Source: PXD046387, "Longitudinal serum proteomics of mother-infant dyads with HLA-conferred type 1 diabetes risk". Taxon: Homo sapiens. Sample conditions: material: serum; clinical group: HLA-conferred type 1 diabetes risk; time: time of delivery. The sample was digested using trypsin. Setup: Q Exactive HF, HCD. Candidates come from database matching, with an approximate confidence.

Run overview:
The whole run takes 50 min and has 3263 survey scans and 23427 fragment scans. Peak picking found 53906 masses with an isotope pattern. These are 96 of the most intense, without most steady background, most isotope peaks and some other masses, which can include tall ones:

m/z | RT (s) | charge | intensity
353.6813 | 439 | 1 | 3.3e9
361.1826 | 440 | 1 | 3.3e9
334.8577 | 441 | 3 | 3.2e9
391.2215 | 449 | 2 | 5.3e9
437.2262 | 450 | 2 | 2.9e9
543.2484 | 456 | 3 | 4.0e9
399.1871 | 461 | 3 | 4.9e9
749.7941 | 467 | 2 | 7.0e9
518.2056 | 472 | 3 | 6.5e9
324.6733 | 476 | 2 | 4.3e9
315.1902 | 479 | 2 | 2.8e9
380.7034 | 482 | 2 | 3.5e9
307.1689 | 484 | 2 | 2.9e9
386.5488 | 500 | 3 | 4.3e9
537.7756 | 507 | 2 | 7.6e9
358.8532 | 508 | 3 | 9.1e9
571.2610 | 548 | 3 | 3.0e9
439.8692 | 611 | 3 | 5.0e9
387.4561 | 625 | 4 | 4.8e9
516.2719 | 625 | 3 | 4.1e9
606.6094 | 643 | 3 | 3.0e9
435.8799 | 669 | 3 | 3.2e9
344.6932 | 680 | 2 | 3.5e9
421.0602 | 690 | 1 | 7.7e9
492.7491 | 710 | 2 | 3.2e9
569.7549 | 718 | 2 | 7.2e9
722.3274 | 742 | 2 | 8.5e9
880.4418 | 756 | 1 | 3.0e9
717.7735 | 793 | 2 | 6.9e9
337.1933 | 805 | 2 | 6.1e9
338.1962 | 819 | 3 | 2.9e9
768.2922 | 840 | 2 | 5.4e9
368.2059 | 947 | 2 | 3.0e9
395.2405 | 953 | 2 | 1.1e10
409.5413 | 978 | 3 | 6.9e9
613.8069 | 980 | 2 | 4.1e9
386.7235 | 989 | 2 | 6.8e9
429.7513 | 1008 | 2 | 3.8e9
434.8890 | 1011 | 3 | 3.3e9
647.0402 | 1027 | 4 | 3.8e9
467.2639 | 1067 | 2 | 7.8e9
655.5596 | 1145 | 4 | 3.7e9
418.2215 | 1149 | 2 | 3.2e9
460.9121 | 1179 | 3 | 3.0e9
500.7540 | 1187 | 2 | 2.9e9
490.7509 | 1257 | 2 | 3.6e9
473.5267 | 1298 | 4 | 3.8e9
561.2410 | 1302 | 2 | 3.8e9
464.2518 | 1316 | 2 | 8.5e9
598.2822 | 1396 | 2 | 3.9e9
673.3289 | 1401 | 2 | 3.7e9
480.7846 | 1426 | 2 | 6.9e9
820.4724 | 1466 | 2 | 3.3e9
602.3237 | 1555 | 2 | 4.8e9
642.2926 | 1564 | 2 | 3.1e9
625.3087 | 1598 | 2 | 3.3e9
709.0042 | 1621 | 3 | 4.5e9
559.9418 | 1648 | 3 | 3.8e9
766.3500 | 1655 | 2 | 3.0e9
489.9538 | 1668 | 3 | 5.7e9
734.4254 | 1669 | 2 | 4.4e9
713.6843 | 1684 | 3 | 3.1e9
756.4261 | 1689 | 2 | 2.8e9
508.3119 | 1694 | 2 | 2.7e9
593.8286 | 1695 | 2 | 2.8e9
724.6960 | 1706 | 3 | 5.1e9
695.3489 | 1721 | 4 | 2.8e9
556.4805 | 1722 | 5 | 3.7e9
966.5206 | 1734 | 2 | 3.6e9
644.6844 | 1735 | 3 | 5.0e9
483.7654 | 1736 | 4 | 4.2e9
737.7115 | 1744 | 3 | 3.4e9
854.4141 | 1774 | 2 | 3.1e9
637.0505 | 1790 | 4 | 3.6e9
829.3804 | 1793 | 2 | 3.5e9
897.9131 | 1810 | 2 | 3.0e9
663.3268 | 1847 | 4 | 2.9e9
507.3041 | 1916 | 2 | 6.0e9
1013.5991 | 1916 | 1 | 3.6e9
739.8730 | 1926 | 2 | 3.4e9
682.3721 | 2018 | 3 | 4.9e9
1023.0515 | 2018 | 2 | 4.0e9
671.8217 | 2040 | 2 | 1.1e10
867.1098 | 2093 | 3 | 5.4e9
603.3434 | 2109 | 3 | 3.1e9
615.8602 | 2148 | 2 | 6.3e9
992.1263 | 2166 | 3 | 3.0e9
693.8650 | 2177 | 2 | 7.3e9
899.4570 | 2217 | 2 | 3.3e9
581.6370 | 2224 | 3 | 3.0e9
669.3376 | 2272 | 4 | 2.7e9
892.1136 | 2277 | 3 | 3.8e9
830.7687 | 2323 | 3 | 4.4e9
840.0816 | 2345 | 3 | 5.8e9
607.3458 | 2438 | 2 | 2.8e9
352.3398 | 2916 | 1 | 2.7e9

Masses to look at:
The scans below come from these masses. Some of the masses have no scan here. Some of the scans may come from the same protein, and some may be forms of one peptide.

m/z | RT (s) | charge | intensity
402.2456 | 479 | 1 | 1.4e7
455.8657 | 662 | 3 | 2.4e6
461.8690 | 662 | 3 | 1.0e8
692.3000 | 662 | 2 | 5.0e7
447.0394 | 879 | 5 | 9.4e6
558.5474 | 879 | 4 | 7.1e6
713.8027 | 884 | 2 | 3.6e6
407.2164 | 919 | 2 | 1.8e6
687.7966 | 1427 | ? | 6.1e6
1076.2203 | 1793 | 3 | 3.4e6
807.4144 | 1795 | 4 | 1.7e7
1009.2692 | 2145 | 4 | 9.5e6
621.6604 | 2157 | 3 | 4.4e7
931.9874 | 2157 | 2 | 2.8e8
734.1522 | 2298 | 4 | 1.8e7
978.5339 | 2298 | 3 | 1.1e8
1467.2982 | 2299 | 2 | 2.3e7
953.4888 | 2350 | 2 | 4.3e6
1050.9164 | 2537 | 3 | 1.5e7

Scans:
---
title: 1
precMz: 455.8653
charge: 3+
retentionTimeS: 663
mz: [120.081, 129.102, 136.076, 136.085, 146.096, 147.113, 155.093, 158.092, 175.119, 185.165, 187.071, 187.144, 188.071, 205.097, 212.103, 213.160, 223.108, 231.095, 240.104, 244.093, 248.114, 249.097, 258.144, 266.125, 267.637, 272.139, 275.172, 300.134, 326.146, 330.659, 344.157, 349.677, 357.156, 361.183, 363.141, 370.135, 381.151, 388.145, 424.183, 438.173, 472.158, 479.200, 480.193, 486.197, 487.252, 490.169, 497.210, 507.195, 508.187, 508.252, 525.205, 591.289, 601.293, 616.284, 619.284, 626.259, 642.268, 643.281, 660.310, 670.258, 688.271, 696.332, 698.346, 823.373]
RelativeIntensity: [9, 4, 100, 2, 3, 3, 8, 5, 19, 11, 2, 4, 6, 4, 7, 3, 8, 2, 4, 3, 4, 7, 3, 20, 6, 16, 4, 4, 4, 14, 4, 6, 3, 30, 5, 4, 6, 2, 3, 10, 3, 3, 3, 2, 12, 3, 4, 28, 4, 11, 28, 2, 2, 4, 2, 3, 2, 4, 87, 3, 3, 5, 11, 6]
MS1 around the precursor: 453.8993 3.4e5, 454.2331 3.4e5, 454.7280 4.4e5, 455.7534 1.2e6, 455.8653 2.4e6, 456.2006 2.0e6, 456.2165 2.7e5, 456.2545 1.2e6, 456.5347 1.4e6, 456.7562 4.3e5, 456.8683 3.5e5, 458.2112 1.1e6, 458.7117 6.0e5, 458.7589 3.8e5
Best match: HQDGSYST(-h2o)FGER [0.75]; alternatively HQDGSYS(-h2o)TFGER [0.10]
The doubt is over which residue is modified.
Protein: Pregnancy zone protein (PZP, P20742)
Peak identities for the first candidate:
| m/z | ion |
|---|---|
| 175.119 | y1 |
| 361.183 | y3 |
| 508.252 | y4 |
| 591.289 | y5 |
| 266.125 | b2 |
| 381.151 | b3 |
| 438.173 | b4 |
| 525.205 | b5 |
| 688.271 | b6 |
| 158.092 | y1-NH3 |
| 344.157 | y3-NH3 |
| 660.310 | y6-H2O |
| 330.659 | y6-H2O^2+ |
| 823.373 | y7-H2O |
| 248.114 | b2-H2O |
| 249.097 | b2-NH3 |
| 363.141 | b3-H2O |
| 507.195 | b5-H2O |
| 670.258 | b6-H2O |
| 497.210 | a5 |
| 187.071 | internal-GE |
| 205.097 | internal-FG |
| 244.093 | internal-QD |
| 388.145 | internal-QDGS |
| 120.081 | F immonium |
| 136.076 | Y immonium |

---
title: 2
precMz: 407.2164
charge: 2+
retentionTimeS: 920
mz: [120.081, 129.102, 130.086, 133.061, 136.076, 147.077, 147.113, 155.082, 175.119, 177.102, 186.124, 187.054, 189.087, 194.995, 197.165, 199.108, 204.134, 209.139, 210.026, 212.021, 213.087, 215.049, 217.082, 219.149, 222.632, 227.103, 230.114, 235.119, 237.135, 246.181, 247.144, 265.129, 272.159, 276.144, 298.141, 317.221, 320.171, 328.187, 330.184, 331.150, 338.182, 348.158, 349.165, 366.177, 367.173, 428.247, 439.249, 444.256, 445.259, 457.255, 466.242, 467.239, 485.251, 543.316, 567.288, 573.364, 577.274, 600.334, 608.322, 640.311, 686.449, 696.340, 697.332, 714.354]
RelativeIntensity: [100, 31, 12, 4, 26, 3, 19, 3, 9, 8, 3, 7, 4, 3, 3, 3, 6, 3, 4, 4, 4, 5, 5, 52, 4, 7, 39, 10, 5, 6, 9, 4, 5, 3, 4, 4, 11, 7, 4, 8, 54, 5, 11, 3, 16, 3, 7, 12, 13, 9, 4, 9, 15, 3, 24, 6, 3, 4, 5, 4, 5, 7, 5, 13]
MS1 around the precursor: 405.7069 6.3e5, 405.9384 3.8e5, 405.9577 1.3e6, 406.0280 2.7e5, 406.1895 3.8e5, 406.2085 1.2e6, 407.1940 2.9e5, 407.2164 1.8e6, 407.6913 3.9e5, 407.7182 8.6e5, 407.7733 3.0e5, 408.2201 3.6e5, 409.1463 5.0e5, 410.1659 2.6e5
Best match: VFTVHPN [0.99]
Protein: Pregnancy zone protein (PZP, P20742)
Peak identities:
| m/z | ion |
|---|---|
| 133.061 | y1 |
| 230.114 | y2 |
| 367.173 | y3 |
| 466.242 | y4 |
| 567.288 | y5 |
| 714.354 | y6 |
| 247.144 | b2 |
| 213.087 | y2-NH3 |
| 696.340 | y6-H2O |
| 697.332 | y6-NH3 |
| 349.165 | y6-NH3^2+ |
| 330.184 | b3-H2O |
| 219.149 | a2 |
| 209.139 | internal-VH-CO |
| 235.119 | internal-HP |
| 237.135 | internal-VH |
| 320.171 | internal-TVH-H2O |
| 338.182 | internal-TVH |
| 485.251 | internal-FTVH |
| 120.081 | F immonium |

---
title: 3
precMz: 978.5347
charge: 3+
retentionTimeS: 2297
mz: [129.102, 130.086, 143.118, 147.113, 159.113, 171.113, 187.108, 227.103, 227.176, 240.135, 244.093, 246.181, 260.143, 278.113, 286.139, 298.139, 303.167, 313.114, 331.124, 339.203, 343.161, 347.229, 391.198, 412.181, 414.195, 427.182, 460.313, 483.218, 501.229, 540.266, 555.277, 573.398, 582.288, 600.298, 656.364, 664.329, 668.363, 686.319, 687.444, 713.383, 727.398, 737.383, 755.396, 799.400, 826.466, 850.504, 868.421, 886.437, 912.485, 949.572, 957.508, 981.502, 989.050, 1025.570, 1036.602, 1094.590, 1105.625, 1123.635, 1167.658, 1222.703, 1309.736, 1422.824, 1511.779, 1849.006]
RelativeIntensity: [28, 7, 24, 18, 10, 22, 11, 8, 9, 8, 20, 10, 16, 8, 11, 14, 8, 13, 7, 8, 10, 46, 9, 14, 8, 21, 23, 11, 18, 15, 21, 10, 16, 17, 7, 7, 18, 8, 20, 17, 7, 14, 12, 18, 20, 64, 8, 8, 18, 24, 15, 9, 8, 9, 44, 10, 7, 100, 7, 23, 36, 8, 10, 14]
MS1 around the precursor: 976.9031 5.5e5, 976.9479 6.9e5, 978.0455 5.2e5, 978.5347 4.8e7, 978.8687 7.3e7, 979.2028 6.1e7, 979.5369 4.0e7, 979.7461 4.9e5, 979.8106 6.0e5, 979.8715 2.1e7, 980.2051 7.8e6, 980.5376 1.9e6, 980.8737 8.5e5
Best match: AVDQSVLLMKPEAELSVSSVYNLLTVK [0.99]
Protein: Pregnancy zone protein (PZP, P20742)
Peak identities:
| m/z | ion |
|---|---|
| 147.113 | y1 |
| 246.181 | y2 |
| 347.229 | y3 |
| 460.313 | y4 |
| 573.398 | y5 |
| 687.444 | y6 |
| 850.504 | y7 |
| 949.572 | y8 |
| 1036.602 | y9 |
| 1123.635 | y10 |
| 1222.703 | y11 |
| 1309.736 | y12 |
| 1422.824 | y13 |
| 1849.006 | y17 |
| 989.050 | y18^2+ |
| 1167.658 | y21^2+ |
| 171.113 | b2 |
| 286.139 | b3 |
| 414.195 | b4 |
| 501.229 | b5 |
| 600.298 | b6 |
| 713.383 | b7 |
| 826.466 | b8 |
| 957.508 | b9 |
| 1511.779 | b14 |
| 129.102 | y1-H2O |
| 130.086 | y1-NH3 |
| 1105.625 | y10-H2O |
| 483.218 | b5-H2O |
| 582.288 | b6-H2O |
| 143.118 | a2 |
| 159.113 | internal-SV-CO |
| 187.108 | internal-SV |
| 227.103 | internal-PE |
| 227.176 | internal-LL |
| 244.093 | internal-DQ |
| 260.143 | internal-MK |
| 278.113 | internal-YN |
| 298.139 | internal-PEA |
| 313.114 | internal-DQS-H2O |
| 331.124 | internal-DQS |
| 343.161 | internal-VDQ |
| 391.198 | internal-YNL |
| 427.182 | internal-PEAE |
| 540.266 | internal-PEAEL |

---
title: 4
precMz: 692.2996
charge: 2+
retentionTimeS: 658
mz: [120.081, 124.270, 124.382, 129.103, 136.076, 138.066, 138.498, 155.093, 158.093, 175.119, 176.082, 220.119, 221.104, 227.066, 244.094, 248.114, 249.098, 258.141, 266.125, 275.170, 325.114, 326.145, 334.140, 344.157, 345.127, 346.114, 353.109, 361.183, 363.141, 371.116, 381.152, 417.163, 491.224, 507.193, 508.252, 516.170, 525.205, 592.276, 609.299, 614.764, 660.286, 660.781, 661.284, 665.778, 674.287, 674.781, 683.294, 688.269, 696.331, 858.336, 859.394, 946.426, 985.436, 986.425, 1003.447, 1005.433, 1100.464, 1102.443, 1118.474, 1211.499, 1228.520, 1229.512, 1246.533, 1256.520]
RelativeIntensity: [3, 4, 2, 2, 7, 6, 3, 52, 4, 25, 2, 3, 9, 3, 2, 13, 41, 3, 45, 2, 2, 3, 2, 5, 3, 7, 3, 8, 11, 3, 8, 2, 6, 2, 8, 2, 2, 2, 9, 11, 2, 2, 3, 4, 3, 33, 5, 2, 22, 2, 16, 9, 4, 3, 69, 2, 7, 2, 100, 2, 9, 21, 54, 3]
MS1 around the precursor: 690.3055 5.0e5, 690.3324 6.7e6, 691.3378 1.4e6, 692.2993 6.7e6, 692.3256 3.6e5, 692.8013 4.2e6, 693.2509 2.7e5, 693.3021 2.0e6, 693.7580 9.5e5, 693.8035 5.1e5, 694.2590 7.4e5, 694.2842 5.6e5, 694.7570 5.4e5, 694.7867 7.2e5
Best match: HQDGSYSTFGER [0.99]
Protein: Pregnancy zone protein (PZP, P20742)
Peak identities:
| m/z | ion |
|---|---|
| 175.119 | y1 |
| 361.183 | y3 |
| 508.252 | y4 |
| 609.299 | y5 |
| 696.331 | y6 |
| 859.394 | y7 |
| 946.426 | y8 |
| 1003.447 | y9 |
| 1118.474 | y10 |
| 1246.533 | y11 |
| 266.125 | b2 |
| 381.152 | b3 |
| 525.205 | b5 |
| 688.269 | b6 |
| 158.093 | y1-NH3 |
| 344.157 | y3-NH3 |
| 491.224 | y4-NH3 |
| 592.276 | y5-NH3 |
| 985.436 | y9-H2O |
| 986.425 | y9-NH3 |
| 1100.464 | y10-H2O |
| 1228.520 | y11-H2O |
| 1229.512 | y11-NH3 |
| 614.764 | y11-H2O^2+ |
| 248.114 | b2-H2O |
| 249.098 | b2-NH3 |
| 363.141 | b3-H2O |
| 507.193 | b5-H2O |
| 858.336 | b8-H2O |
| 683.294 | p-H2O^2+ |
| 244.094 | internal-QD |
| 334.140 | internal-FGE |
| 120.081 | F immonium |
| 136.076 | Y immonium |

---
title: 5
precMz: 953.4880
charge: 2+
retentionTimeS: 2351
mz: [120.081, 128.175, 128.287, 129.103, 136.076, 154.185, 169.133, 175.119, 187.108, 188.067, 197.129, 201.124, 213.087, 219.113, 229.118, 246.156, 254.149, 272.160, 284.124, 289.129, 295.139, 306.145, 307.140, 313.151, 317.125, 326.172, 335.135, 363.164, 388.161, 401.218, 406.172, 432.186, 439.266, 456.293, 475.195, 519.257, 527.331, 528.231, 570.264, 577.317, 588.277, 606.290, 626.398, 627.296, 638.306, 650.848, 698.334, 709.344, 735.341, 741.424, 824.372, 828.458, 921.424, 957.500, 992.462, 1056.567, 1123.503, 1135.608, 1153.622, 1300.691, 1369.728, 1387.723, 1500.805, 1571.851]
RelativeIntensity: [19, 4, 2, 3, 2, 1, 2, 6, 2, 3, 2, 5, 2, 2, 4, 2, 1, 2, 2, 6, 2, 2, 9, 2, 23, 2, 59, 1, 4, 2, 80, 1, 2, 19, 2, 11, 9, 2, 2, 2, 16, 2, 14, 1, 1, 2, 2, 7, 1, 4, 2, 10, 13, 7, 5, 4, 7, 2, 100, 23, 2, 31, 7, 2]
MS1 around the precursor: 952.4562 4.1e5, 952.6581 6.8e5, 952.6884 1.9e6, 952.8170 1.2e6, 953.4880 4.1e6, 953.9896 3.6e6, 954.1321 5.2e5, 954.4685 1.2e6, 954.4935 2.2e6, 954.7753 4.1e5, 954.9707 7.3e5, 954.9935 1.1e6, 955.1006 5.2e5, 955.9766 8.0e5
Best match: (carb)-GSFALSFPVESDVAPIAR [0.85]
Protein: Pregnancy zone protein (PZP, P20742)
Peak identities:
| m/z | ion |
|---|---|
| 175.119 | y1 |
| 246.156 | y2 |
| 456.293 | y4 |
| 527.331 | y5 |
| 626.398 | y6 |
| 741.424 | y7 |
| 828.458 | y8 |
| 957.500 | y9 |
| 1056.567 | y10 |
| 1153.622 | y11 |
| 577.317 | y11^2+ |
| 1300.691 | y12 |
| 650.848 | y12^2+ |
| 1387.723 | y13 |
| 1500.805 | y14 |
| 1571.851 | y15 |
| 188.067 | b2 |
| 335.135 | b3 |
| 406.172 | b4 |
| 519.257 | b5 |
| 606.290 | b6 |
| 439.266 | y4-NH3 |
| 1135.608 | y11-H2O |
| 317.125 | b3-H2O |
| 388.161 | b4-H2O |
| 588.277 | b6-H2O |
| 735.341 | b7-H2O |
| 307.140 | a3 |
| 169.133 | internal-PV-CO |
| 197.129 | internal-PV |
| 201.124 | internal-LS |
| 219.113 | internal-FA |
| 229.118 | internal-VE |
| 254.149 | internal-ALS-H2O |
| 272.160 | internal-ALS |
| 306.145 | internal-SFA |
| 326.172 | internal-PVE |
| 528.231 | internal-PVESD |
| 627.296 | internal-PVESDV |
| 120.081 | F immonium |

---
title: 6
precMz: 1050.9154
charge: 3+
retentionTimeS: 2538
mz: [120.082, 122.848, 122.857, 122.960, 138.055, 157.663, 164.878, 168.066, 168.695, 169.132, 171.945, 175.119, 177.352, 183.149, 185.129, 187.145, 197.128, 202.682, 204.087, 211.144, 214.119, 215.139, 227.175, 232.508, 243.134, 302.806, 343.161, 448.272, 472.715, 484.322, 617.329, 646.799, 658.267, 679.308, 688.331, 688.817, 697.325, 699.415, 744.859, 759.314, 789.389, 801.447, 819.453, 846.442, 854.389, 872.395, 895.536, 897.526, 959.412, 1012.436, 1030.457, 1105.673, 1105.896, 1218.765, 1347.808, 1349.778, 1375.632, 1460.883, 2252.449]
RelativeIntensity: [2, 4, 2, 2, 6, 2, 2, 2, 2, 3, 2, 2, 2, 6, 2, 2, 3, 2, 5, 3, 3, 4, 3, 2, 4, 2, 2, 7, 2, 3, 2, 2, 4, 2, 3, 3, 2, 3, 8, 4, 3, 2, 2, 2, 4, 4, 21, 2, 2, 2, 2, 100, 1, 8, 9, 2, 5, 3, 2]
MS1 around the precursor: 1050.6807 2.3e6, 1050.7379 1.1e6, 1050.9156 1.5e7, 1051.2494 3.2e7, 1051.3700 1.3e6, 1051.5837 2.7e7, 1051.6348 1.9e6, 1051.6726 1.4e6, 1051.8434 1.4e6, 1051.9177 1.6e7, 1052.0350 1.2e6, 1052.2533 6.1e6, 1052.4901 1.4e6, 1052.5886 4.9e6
Best match: GGVEDEATLSAYVTIALLEIPLPVTNPIVR [0.90]
Protein: Pregnancy zone protein (PZP, P20742)
Peak identities:
| m/z | ion |
|---|---|
| 175.119 | y1 |
| 484.322 | y4 |
| 699.415 | y6 |
| 895.536 | y8 |
| 448.272 | y8^2+ |
| 1105.673 | y10 |
| 1218.765 | y11 |
| 1347.808 | y12 |
| 1460.883 | y13 |
| 214.119 | b3 |
| 343.161 | b4 |
| 658.267 | b7 |
| 759.314 | b8 |
| 872.395 | b9 |
| 854.389 | b9-H2O |
| 1375.632 | b14-H2O |
| 169.132 | internal-PV-CO |
| 183.149 | internal-IP-CO |
| 185.129 | internal-IA |
| 187.145 | internal-TL-CO |
| 197.128 | internal-PV |
| 211.144 | internal-IP |
| 215.139 | internal-TL |
| 227.175 | internal-LL |
| 243.134 | internal-LE |

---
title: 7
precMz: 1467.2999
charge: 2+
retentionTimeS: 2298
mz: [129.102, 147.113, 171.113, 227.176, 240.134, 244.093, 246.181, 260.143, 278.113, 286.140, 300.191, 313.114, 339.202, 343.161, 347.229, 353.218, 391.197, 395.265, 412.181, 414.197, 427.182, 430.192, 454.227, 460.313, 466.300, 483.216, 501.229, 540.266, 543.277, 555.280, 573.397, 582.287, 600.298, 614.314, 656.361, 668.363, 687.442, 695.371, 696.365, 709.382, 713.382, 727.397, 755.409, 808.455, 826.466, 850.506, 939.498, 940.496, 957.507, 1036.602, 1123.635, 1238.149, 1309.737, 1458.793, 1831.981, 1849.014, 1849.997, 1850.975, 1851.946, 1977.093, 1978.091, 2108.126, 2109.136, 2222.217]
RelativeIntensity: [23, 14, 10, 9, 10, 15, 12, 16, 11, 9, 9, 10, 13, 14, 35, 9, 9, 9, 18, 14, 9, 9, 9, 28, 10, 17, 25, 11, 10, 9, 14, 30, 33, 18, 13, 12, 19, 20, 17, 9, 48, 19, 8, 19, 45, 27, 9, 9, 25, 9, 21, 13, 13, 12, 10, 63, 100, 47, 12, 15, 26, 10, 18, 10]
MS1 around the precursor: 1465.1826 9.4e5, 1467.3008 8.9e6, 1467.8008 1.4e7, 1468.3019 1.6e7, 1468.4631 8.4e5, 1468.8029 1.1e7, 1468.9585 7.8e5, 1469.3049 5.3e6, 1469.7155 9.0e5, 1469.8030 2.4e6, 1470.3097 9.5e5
The same neutral mass as scan 3, at another charge and at about the same time. Recurring here: scan 3's y3, y4, y5, y6, y7, y9, y10 and y12.
Best match: AVDQSVLLMKPEAELSVSSVYNLLTVK [0.99]
Protein: Pregnancy zone protein (PZP, P20742)
Peak identities:
| m/z | ion |
|---|---|
| 147.113 | y1 |
| 246.181 | y2 |
| 347.229 | y3 |
| 460.313 | y4 |
| 573.397 | y5 |
| 687.442 | y6 |
| 850.506 | y7 |
| 1036.602 | y9 |
| 1123.635 | y10 |
| 1309.737 | y12 |
| 1977.093 | y18 |
| 2108.126 | y19 |
| 171.113 | b2 |
| 286.140 | b3 |
| 414.197 | b4 |
| 501.229 | b5 |
| 600.298 | b6 |
| 713.382 | b7 |
| 826.466 | b8 |
| 957.507 | b9 |
| 129.102 | y1-H2O |
| 1831.981 | y17-NH3 |
| 483.216 | b5-H2O |
| 582.287 | b6-H2O |
| 695.371 | b7-H2O |
| 808.455 | b8-H2O |
| 939.498 | b9-H2O |
| 1458.793 | p-NH3^2+ |
| 227.176 | internal-LL |
| 244.093 | internal-DQ |
| 260.143 | internal-MK |
| 278.113 | internal-YN |
| 300.191 | internal-SVL |
| 343.161 | internal-VDQ |
| 391.197 | internal-YNL |
| 427.182 | internal-PEAE |
| 430.192 | internal-VDQS |
| 540.266 | internal-PEAEL |
| 940.496 | b9-H2O isotope |
| 1978.091 | y18 isotope |
| 2109.136 | y19 isotope |

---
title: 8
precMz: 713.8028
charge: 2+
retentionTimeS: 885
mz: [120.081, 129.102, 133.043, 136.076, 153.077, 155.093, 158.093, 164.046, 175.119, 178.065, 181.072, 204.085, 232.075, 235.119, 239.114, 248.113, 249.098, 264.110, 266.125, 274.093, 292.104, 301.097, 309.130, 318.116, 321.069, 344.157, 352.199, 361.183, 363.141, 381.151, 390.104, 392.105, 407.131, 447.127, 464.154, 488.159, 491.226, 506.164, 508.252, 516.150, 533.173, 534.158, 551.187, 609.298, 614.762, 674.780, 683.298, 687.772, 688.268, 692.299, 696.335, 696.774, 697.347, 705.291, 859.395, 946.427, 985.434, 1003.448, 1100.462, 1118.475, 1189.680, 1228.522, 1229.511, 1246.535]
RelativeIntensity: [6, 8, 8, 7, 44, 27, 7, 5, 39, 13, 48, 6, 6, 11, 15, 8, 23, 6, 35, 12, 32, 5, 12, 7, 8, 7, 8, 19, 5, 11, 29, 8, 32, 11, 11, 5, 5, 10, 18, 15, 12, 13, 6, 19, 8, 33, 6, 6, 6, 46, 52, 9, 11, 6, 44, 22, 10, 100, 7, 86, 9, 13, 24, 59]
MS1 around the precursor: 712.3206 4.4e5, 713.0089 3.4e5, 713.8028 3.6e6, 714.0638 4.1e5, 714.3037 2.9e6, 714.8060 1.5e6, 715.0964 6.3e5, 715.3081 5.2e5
Compared with scan 4, the neutral mass is about 43.01 Da heavier. Recurring here: that scan's y4, y5, y6, y7, y8, y9, y10 and y11. Shifted by that mass: scan 4's b2 to 309.130.
Best match: (carb)-HQDGSYSTFGER [0.90]
Protein: Pregnancy zone protein (PZP, P20742)
Peak identities:
| m/z | ion |
|---|---|
| 175.119 | y1 |
| 361.183 | y3 |
| 508.252 | y4 |
| 609.298 | y5 |
| 696.335 | y6 |
| 859.395 | y7 |
| 946.427 | y8 |
| 1003.448 | y9 |
| 1118.475 | y10 |
| 1246.535 | y11 |
| 181.072 | b1 |
| 309.130 | b2 |
| 158.093 | y1-NH3 |
| 344.157 | y3-NH3 |
| 491.226 | y4-NH3 |
| 985.434 | y9-H2O |
| 1100.462 | y10-H2O |
| 1228.522 | y11-H2O |
| 1229.511 | y11-NH3 |
| 614.762 | y11-H2O^2+ |
| 292.104 | b2-NH3 |
| 407.131 | b3-NH3 |
| 464.154 | b4-NH3 |
| 551.187 | b5-NH3 |
| 153.077 | a1 |
| 705.291 | p-NH3^2+ |
| 120.081 | F immonium |
| 136.076 | Y immonium |

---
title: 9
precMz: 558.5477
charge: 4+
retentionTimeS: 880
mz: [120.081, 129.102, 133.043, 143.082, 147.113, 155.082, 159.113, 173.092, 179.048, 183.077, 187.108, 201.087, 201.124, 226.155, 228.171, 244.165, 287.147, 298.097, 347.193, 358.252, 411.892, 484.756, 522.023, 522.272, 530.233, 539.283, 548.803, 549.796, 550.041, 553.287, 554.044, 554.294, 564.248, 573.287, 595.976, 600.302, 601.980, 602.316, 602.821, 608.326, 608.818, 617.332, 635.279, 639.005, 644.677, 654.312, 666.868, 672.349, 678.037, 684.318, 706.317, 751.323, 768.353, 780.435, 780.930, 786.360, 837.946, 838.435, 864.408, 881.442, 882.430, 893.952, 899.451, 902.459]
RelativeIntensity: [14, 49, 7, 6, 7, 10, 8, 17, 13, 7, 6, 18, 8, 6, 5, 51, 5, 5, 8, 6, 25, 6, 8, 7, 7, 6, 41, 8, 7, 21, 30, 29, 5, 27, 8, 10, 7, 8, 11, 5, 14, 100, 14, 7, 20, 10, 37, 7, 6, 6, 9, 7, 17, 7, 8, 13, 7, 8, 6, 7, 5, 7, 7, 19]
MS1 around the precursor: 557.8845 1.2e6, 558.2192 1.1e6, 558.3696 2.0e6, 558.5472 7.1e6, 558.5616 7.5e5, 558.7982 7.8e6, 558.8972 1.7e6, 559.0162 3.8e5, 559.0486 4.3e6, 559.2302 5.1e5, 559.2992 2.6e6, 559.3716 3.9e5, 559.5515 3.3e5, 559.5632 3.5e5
Best match: EAVKEDNLVHWERPQRPK [0.99]
Protein: Pregnancy zone protein (PZP, P20742)
Peak identities:
| m/z | ion |
|---|---|
| 147.113 | y1 |
| 244.165 | y2 |
| 548.803 | y8^2+ |
| 617.332 | y9^2+ |
| 411.892 | y9^3+ |
| 666.868 | y10^2+ |
| 780.435 | y12^2+ |
| 837.946 | y13^2+ |
| 902.459 | y14^2+ |
| 601.980 | y14^3+ |
| 644.677 | y15^3+ |
| 201.087 | b2 |
| 786.360 | b7 |
| 899.451 | b8 |
| 129.102 | y1-H2O |
| 226.155 | y2-H2O |
| 608.326 | y9-H2O^2+ |
| 608.818 | y9-NH3^2+ |
| 893.952 | y14-NH3^2+ |
| 183.077 | b2-H2O |
| 539.283 | b5-H2O |
| 654.312 | b6-H2O |
| 768.353 | b7-H2O |
| 881.442 | b8-H2O |
| 173.092 | a2 |
| 554.044 | p-H2O^4+ |
| 554.294 | p-NH3^4+ |
| 228.171 | internal-VK |
| 602.316 | y14^3+ isotope |
| 780.930 | y12^2+ isotope |

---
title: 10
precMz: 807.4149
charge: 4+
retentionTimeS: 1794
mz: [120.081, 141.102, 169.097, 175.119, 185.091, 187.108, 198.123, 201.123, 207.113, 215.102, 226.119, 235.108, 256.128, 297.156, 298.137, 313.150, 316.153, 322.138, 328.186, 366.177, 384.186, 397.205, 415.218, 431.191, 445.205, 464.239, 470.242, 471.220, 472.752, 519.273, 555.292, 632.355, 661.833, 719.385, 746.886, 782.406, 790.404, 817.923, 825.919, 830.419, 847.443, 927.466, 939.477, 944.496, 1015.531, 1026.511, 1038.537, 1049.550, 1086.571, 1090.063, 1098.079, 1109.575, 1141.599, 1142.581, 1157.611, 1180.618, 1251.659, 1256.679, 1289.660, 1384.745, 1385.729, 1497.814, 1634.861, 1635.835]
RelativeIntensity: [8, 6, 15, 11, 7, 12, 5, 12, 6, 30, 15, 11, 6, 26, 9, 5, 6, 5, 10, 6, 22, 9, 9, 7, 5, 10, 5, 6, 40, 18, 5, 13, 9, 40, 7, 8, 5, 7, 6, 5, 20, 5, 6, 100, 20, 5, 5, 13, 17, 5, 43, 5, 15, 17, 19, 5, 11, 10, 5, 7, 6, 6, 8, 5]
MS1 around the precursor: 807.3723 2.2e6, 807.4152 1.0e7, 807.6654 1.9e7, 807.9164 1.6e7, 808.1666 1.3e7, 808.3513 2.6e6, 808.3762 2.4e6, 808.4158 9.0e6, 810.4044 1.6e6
Best match: VDLSFSPAQSPPASHAHLQVAAAPQSLC(cam)ALR [0.99]
Protein: Pregnancy zone protein (PZP, P20742)
Peak identities:
| m/z | ion |
|---|---|
| 175.119 | y1 |
| 519.273 | y4 |
| 632.355 | y5 |
| 719.385 | y6 |
| 847.443 | y7 |
| 944.496 | y8 |
| 472.752 | y8^2+ |
| 1015.531 | y9 |
| 1086.571 | y10 |
| 1157.611 | y11 |
| 1256.679 | y12 |
| 1384.745 | y13 |
| 1497.814 | y14 |
| 1049.550 | y20^2+ |
| 1098.079 | y21^2+ |
| 1141.599 | y22^2+ |
| 1289.660 | y25^2+ |
| 215.102 | b2 |
| 328.186 | b3 |
| 415.218 | b4 |
| 830.419 | y7-NH3 |
| 464.239 | y8-NH3^2+ |
| 397.205 | b4-H2O |
| 927.466 | b9-H2O |
| 1026.511 | b20-H2O^2+ |
| 187.108 | a2 |
| 141.102 | internal-PA-CO |
| 169.097 | internal-PA |
| 185.091 | internal-SP |
| 198.123 | internal-PQ-CO |
| 201.123 | internal-LS |
| 207.113 | internal-SF-CO |
| 226.119 | internal-PQ |
| 235.108 | internal-SF |
| 256.128 | internal-SPA |
| 297.156 | internal-PAQ |
| 313.150 | internal-QSP |
| 322.138 | internal-SFS |
| 384.186 | internal-SPAQ |
| 120.081 | F immonium |

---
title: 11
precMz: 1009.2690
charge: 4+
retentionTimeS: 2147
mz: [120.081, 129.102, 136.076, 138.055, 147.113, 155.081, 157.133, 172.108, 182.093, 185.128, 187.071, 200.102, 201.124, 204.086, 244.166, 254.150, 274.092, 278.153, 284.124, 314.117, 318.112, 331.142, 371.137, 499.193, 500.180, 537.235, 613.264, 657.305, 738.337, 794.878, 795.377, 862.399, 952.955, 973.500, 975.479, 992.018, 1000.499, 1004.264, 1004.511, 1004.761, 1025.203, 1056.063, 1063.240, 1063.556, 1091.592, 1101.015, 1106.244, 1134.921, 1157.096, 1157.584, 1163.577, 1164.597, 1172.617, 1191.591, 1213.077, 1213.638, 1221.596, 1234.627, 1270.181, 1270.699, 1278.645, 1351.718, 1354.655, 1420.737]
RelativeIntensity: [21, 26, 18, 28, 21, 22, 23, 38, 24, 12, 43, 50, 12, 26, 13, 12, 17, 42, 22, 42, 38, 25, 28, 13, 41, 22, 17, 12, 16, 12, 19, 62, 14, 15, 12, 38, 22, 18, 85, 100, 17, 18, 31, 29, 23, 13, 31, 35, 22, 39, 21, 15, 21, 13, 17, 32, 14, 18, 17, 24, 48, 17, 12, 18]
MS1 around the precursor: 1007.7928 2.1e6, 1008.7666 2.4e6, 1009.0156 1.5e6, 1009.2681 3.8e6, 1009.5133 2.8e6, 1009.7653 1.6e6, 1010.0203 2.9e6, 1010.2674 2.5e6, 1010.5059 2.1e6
Best match: QAMGELSELSFHYLIMAKGVIVRSGTHTLPVESGDMK picked at isotope +2 [0.90]
Protein: Pregnancy zone protein (PZP, P20742)
Peak identities:
| m/z | ion |
|---|---|
| 147.113 | y1 |
| 278.153 | y2 |
| 537.235 | y5 |
| 862.399 | y8 |
| 975.479 | y9 |
| 992.018 | y19^2+ |
| 1056.063 | y20^2+ |
| 1091.592 | y21^2+ |
| 1157.096 | y22^2+ |
| 1213.638 | y23^2+ |
| 1270.181 | y24^2+ |
| 1351.718 | y25^2+ |
| 1025.203 | y28^3+ |
| 1134.921 | y31^3+ |
| 1172.617 | y32^3+ |
| 1234.627 | y34^3+ |
| 200.102 | b2 |
| 331.142 | b3 |
| 129.102 | y1-H2O |
| 182.093 | b2-H2O |
| 314.117 | b3-NH3 |
| 371.137 | b4-NH3 |
| 499.193 | b5-H2O |
| 500.180 | b5-NH3 |
| 613.264 | b6-NH3 |
| 738.337 | b13-H2O^2+ |
| 794.878 | b14-H2O^2+ |
| 795.377 | b14-NH3^2+ |
| 952.955 | b17-NH3^2+ |
| 172.108 | a2 |
| 1004.264 | p-H2O^4+ |
| 1004.511 | p-NH3^4+ |
| 187.071 | internal-GE |
| 201.124 | internal-LS |
| 318.112 | internal-MGE |
| 120.081 | F immonium |
| 136.076 | Y immonium |
| 1004.761 | p-NH3^4+ isotope |

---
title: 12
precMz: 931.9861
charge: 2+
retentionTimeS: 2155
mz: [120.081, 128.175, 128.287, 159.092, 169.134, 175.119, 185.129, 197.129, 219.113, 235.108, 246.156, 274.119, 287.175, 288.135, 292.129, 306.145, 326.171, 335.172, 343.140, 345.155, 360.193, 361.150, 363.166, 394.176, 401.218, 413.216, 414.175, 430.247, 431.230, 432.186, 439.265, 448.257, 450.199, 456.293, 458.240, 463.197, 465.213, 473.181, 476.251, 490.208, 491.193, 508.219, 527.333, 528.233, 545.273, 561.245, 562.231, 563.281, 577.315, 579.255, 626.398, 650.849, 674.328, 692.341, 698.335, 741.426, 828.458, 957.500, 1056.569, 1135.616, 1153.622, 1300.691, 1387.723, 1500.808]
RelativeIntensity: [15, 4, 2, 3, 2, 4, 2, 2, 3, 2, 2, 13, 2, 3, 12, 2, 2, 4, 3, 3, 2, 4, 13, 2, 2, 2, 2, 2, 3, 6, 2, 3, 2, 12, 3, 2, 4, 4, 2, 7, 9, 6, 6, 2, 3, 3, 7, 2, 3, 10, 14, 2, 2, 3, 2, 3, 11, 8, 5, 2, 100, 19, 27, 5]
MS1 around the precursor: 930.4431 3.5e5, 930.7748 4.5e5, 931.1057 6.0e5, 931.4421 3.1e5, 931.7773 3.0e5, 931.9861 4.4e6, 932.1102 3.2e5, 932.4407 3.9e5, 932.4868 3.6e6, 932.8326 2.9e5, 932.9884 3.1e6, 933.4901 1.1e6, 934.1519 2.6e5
Relative to scan 5, the neutral mass is about 43.00 Da lighter. Recurring here: scan 5's y9, y10, y11, y11^2+, y12, y12^2+, y13 and y14. Moved by the same mass: scan 5's b3 to 292.129, b4 to 363.166, b5 to 476.251, b6 to 563.281.
Best match: GSFALSFPVESDVAPIAR [0.99]
Protein: Pregnancy zone protein (PZP, P20742)
Peak identities:
| m/z | ion |
|---|---|
| 175.119 | y1 |
| 246.156 | y2 |
| 456.293 | y4 |
| 527.333 | y5 |
| 626.398 | y6 |
| 741.426 | y7 |
| 828.458 | y8 |
| 957.500 | y9 |
| 1056.569 | y10 |
| 1153.622 | y11 |
| 577.315 | y11^2+ |
| 1300.691 | y12 |
| 650.849 | y12^2+ |
| 1387.723 | y13 |
| 1500.808 | y14 |
| 292.129 | b3 |
| 363.166 | b4 |
| 476.251 | b5 |
| 563.281 | b6 |
| 439.265 | y4-NH3 |
| 1135.616 | y11-H2O |
| 274.119 | b3-H2O |
| 345.155 | b4-H2O |
| 458.240 | b5-H2O |
| 545.273 | b6-H2O |
| 692.341 | b7-H2O |
| 335.172 | a4 |
| 448.257 | a5 |
| 169.134 | internal-PV-CO |
| 185.129 | internal-AL |
| 197.129 | internal-PV |
| 219.113 | internal-FA |
| 235.108 | internal-SF |
| 288.135 | internal-SFA-H2O |
| 306.145 | internal-SFA |
| 326.171 | internal-PVE |
| 431.230 | internal-SFPV |
| 528.233 | internal-PVESD |
| 120.081 | F immonium |

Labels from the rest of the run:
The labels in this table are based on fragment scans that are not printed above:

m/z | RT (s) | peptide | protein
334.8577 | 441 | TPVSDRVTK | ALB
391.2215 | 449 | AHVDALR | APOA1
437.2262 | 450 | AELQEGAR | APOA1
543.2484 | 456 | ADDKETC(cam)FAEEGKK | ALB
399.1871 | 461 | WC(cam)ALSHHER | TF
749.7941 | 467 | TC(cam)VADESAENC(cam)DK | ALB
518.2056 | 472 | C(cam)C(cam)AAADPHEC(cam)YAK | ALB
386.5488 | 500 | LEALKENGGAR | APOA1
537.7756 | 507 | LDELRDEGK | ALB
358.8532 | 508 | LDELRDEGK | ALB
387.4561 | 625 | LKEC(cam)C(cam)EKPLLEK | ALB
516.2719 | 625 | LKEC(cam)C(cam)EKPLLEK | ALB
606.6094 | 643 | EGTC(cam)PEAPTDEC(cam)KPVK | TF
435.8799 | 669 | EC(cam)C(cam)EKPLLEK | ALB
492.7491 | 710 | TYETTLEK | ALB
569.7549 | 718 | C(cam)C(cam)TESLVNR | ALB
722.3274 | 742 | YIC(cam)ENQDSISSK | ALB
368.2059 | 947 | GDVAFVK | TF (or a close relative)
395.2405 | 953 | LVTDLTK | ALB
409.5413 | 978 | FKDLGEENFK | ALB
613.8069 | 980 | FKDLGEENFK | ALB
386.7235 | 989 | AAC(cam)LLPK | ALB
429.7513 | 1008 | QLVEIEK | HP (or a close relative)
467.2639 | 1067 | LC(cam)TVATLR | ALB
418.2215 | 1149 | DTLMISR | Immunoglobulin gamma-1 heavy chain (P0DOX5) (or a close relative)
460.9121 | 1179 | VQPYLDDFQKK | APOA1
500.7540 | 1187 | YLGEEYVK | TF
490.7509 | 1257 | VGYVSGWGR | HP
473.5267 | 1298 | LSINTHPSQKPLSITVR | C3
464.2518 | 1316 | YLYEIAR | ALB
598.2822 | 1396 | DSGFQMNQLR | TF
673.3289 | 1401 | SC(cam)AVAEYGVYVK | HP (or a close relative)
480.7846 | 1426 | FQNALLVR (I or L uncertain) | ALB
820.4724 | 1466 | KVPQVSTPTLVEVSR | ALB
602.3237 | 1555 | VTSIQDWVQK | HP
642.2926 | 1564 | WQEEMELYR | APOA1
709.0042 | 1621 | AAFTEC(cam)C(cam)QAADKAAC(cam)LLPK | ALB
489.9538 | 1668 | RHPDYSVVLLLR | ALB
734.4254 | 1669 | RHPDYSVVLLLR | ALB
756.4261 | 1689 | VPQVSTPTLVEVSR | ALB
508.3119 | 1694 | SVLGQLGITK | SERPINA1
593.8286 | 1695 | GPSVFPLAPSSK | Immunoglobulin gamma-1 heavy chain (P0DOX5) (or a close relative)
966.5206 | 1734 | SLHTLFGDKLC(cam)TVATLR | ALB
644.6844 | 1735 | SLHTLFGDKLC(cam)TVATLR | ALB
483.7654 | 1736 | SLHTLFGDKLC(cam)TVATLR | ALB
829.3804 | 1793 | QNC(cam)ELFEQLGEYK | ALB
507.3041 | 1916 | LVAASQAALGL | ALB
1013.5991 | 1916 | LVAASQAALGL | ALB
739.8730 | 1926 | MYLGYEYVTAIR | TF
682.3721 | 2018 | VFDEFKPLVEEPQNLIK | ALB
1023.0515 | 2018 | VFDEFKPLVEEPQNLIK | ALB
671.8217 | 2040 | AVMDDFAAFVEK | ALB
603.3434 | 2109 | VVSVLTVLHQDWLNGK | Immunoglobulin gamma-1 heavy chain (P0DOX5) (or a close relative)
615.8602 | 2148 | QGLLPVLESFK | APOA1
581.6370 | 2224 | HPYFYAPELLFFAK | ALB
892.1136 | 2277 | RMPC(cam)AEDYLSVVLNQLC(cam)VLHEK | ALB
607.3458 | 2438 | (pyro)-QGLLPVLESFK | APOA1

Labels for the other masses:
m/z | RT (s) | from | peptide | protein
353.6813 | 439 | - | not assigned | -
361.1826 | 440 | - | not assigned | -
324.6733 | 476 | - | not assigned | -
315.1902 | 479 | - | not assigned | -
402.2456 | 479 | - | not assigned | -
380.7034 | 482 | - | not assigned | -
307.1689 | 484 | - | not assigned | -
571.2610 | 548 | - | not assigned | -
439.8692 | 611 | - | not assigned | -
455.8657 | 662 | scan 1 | HQDGSYST(-h2o)FGER (site uncertain) | PZP
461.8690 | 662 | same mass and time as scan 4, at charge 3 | HQDGSYSTFGER | PZP
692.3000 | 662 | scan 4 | HQDGSYSTFGER | PZP
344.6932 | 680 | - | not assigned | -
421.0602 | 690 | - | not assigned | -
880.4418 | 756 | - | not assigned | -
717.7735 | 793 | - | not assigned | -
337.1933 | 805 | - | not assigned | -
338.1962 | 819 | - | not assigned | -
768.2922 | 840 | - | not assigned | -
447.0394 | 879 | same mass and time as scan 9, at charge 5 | EAVKEDNLVHWERPQRPK | PZP
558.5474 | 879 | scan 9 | EAVKEDNLVHWERPQRPK | PZP
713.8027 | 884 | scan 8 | (carb)-HQDGSYSTFGER | PZP
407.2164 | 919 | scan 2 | VFTVHPN | PZP
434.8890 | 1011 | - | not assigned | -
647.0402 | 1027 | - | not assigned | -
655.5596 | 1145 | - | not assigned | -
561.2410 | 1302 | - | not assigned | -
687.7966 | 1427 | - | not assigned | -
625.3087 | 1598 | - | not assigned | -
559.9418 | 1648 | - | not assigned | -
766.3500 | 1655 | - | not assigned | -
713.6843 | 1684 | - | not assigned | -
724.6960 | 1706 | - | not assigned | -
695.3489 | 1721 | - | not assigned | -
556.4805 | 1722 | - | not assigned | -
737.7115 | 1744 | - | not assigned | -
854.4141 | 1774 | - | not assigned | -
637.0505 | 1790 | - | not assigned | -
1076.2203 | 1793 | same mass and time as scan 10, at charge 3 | VDLSFSPAQSPPASHAHLQVAAAPQSLC(cam)ALR | PZP
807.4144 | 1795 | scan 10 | VDLSFSPAQSPPASHAHLQVAAAPQSLC(cam)ALR | PZP
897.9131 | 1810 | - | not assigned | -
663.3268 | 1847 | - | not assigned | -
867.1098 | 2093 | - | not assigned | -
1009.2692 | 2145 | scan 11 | QAMGELSELSFHYLIMAKGVIVRSGTHTLPVESGDMK picked at isotope +2 | PZP
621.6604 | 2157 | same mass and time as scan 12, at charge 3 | GSFALSFPVESDVAPIAR | PZP
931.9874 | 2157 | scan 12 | GSFALSFPVESDVAPIAR | PZP
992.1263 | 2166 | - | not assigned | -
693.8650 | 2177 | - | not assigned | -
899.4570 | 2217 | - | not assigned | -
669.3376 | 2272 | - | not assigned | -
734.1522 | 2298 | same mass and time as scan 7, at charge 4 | AVDQSVLLMKPEAELSVSSVYNLLTVK | PZP
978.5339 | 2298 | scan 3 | AVDQSVLLMKPEAELSVSSVYNLLTVK | PZP
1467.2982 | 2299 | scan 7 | AVDQSVLLMKPEAELSVSSVYNLLTVK | PZP
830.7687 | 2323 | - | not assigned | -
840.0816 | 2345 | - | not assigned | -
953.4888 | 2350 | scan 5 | (carb)-GSFALSFPVESDVAPIAR | PZP
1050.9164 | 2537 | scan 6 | GGVEDEATLSAYVTIALLEIPLPVTNPIVR | PZP
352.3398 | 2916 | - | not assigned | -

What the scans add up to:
- Scans 1, 2, 3, 4, 5, 6, 7, 8, 9, 10, 11 and 12: 8 peptides of Pregnancy zone protein (PZP, P20742). These scans cover residues 419-425, 481-535, 564-621, 1026-1037, 1099-1128 and 1179-1196 of its 1482 residues.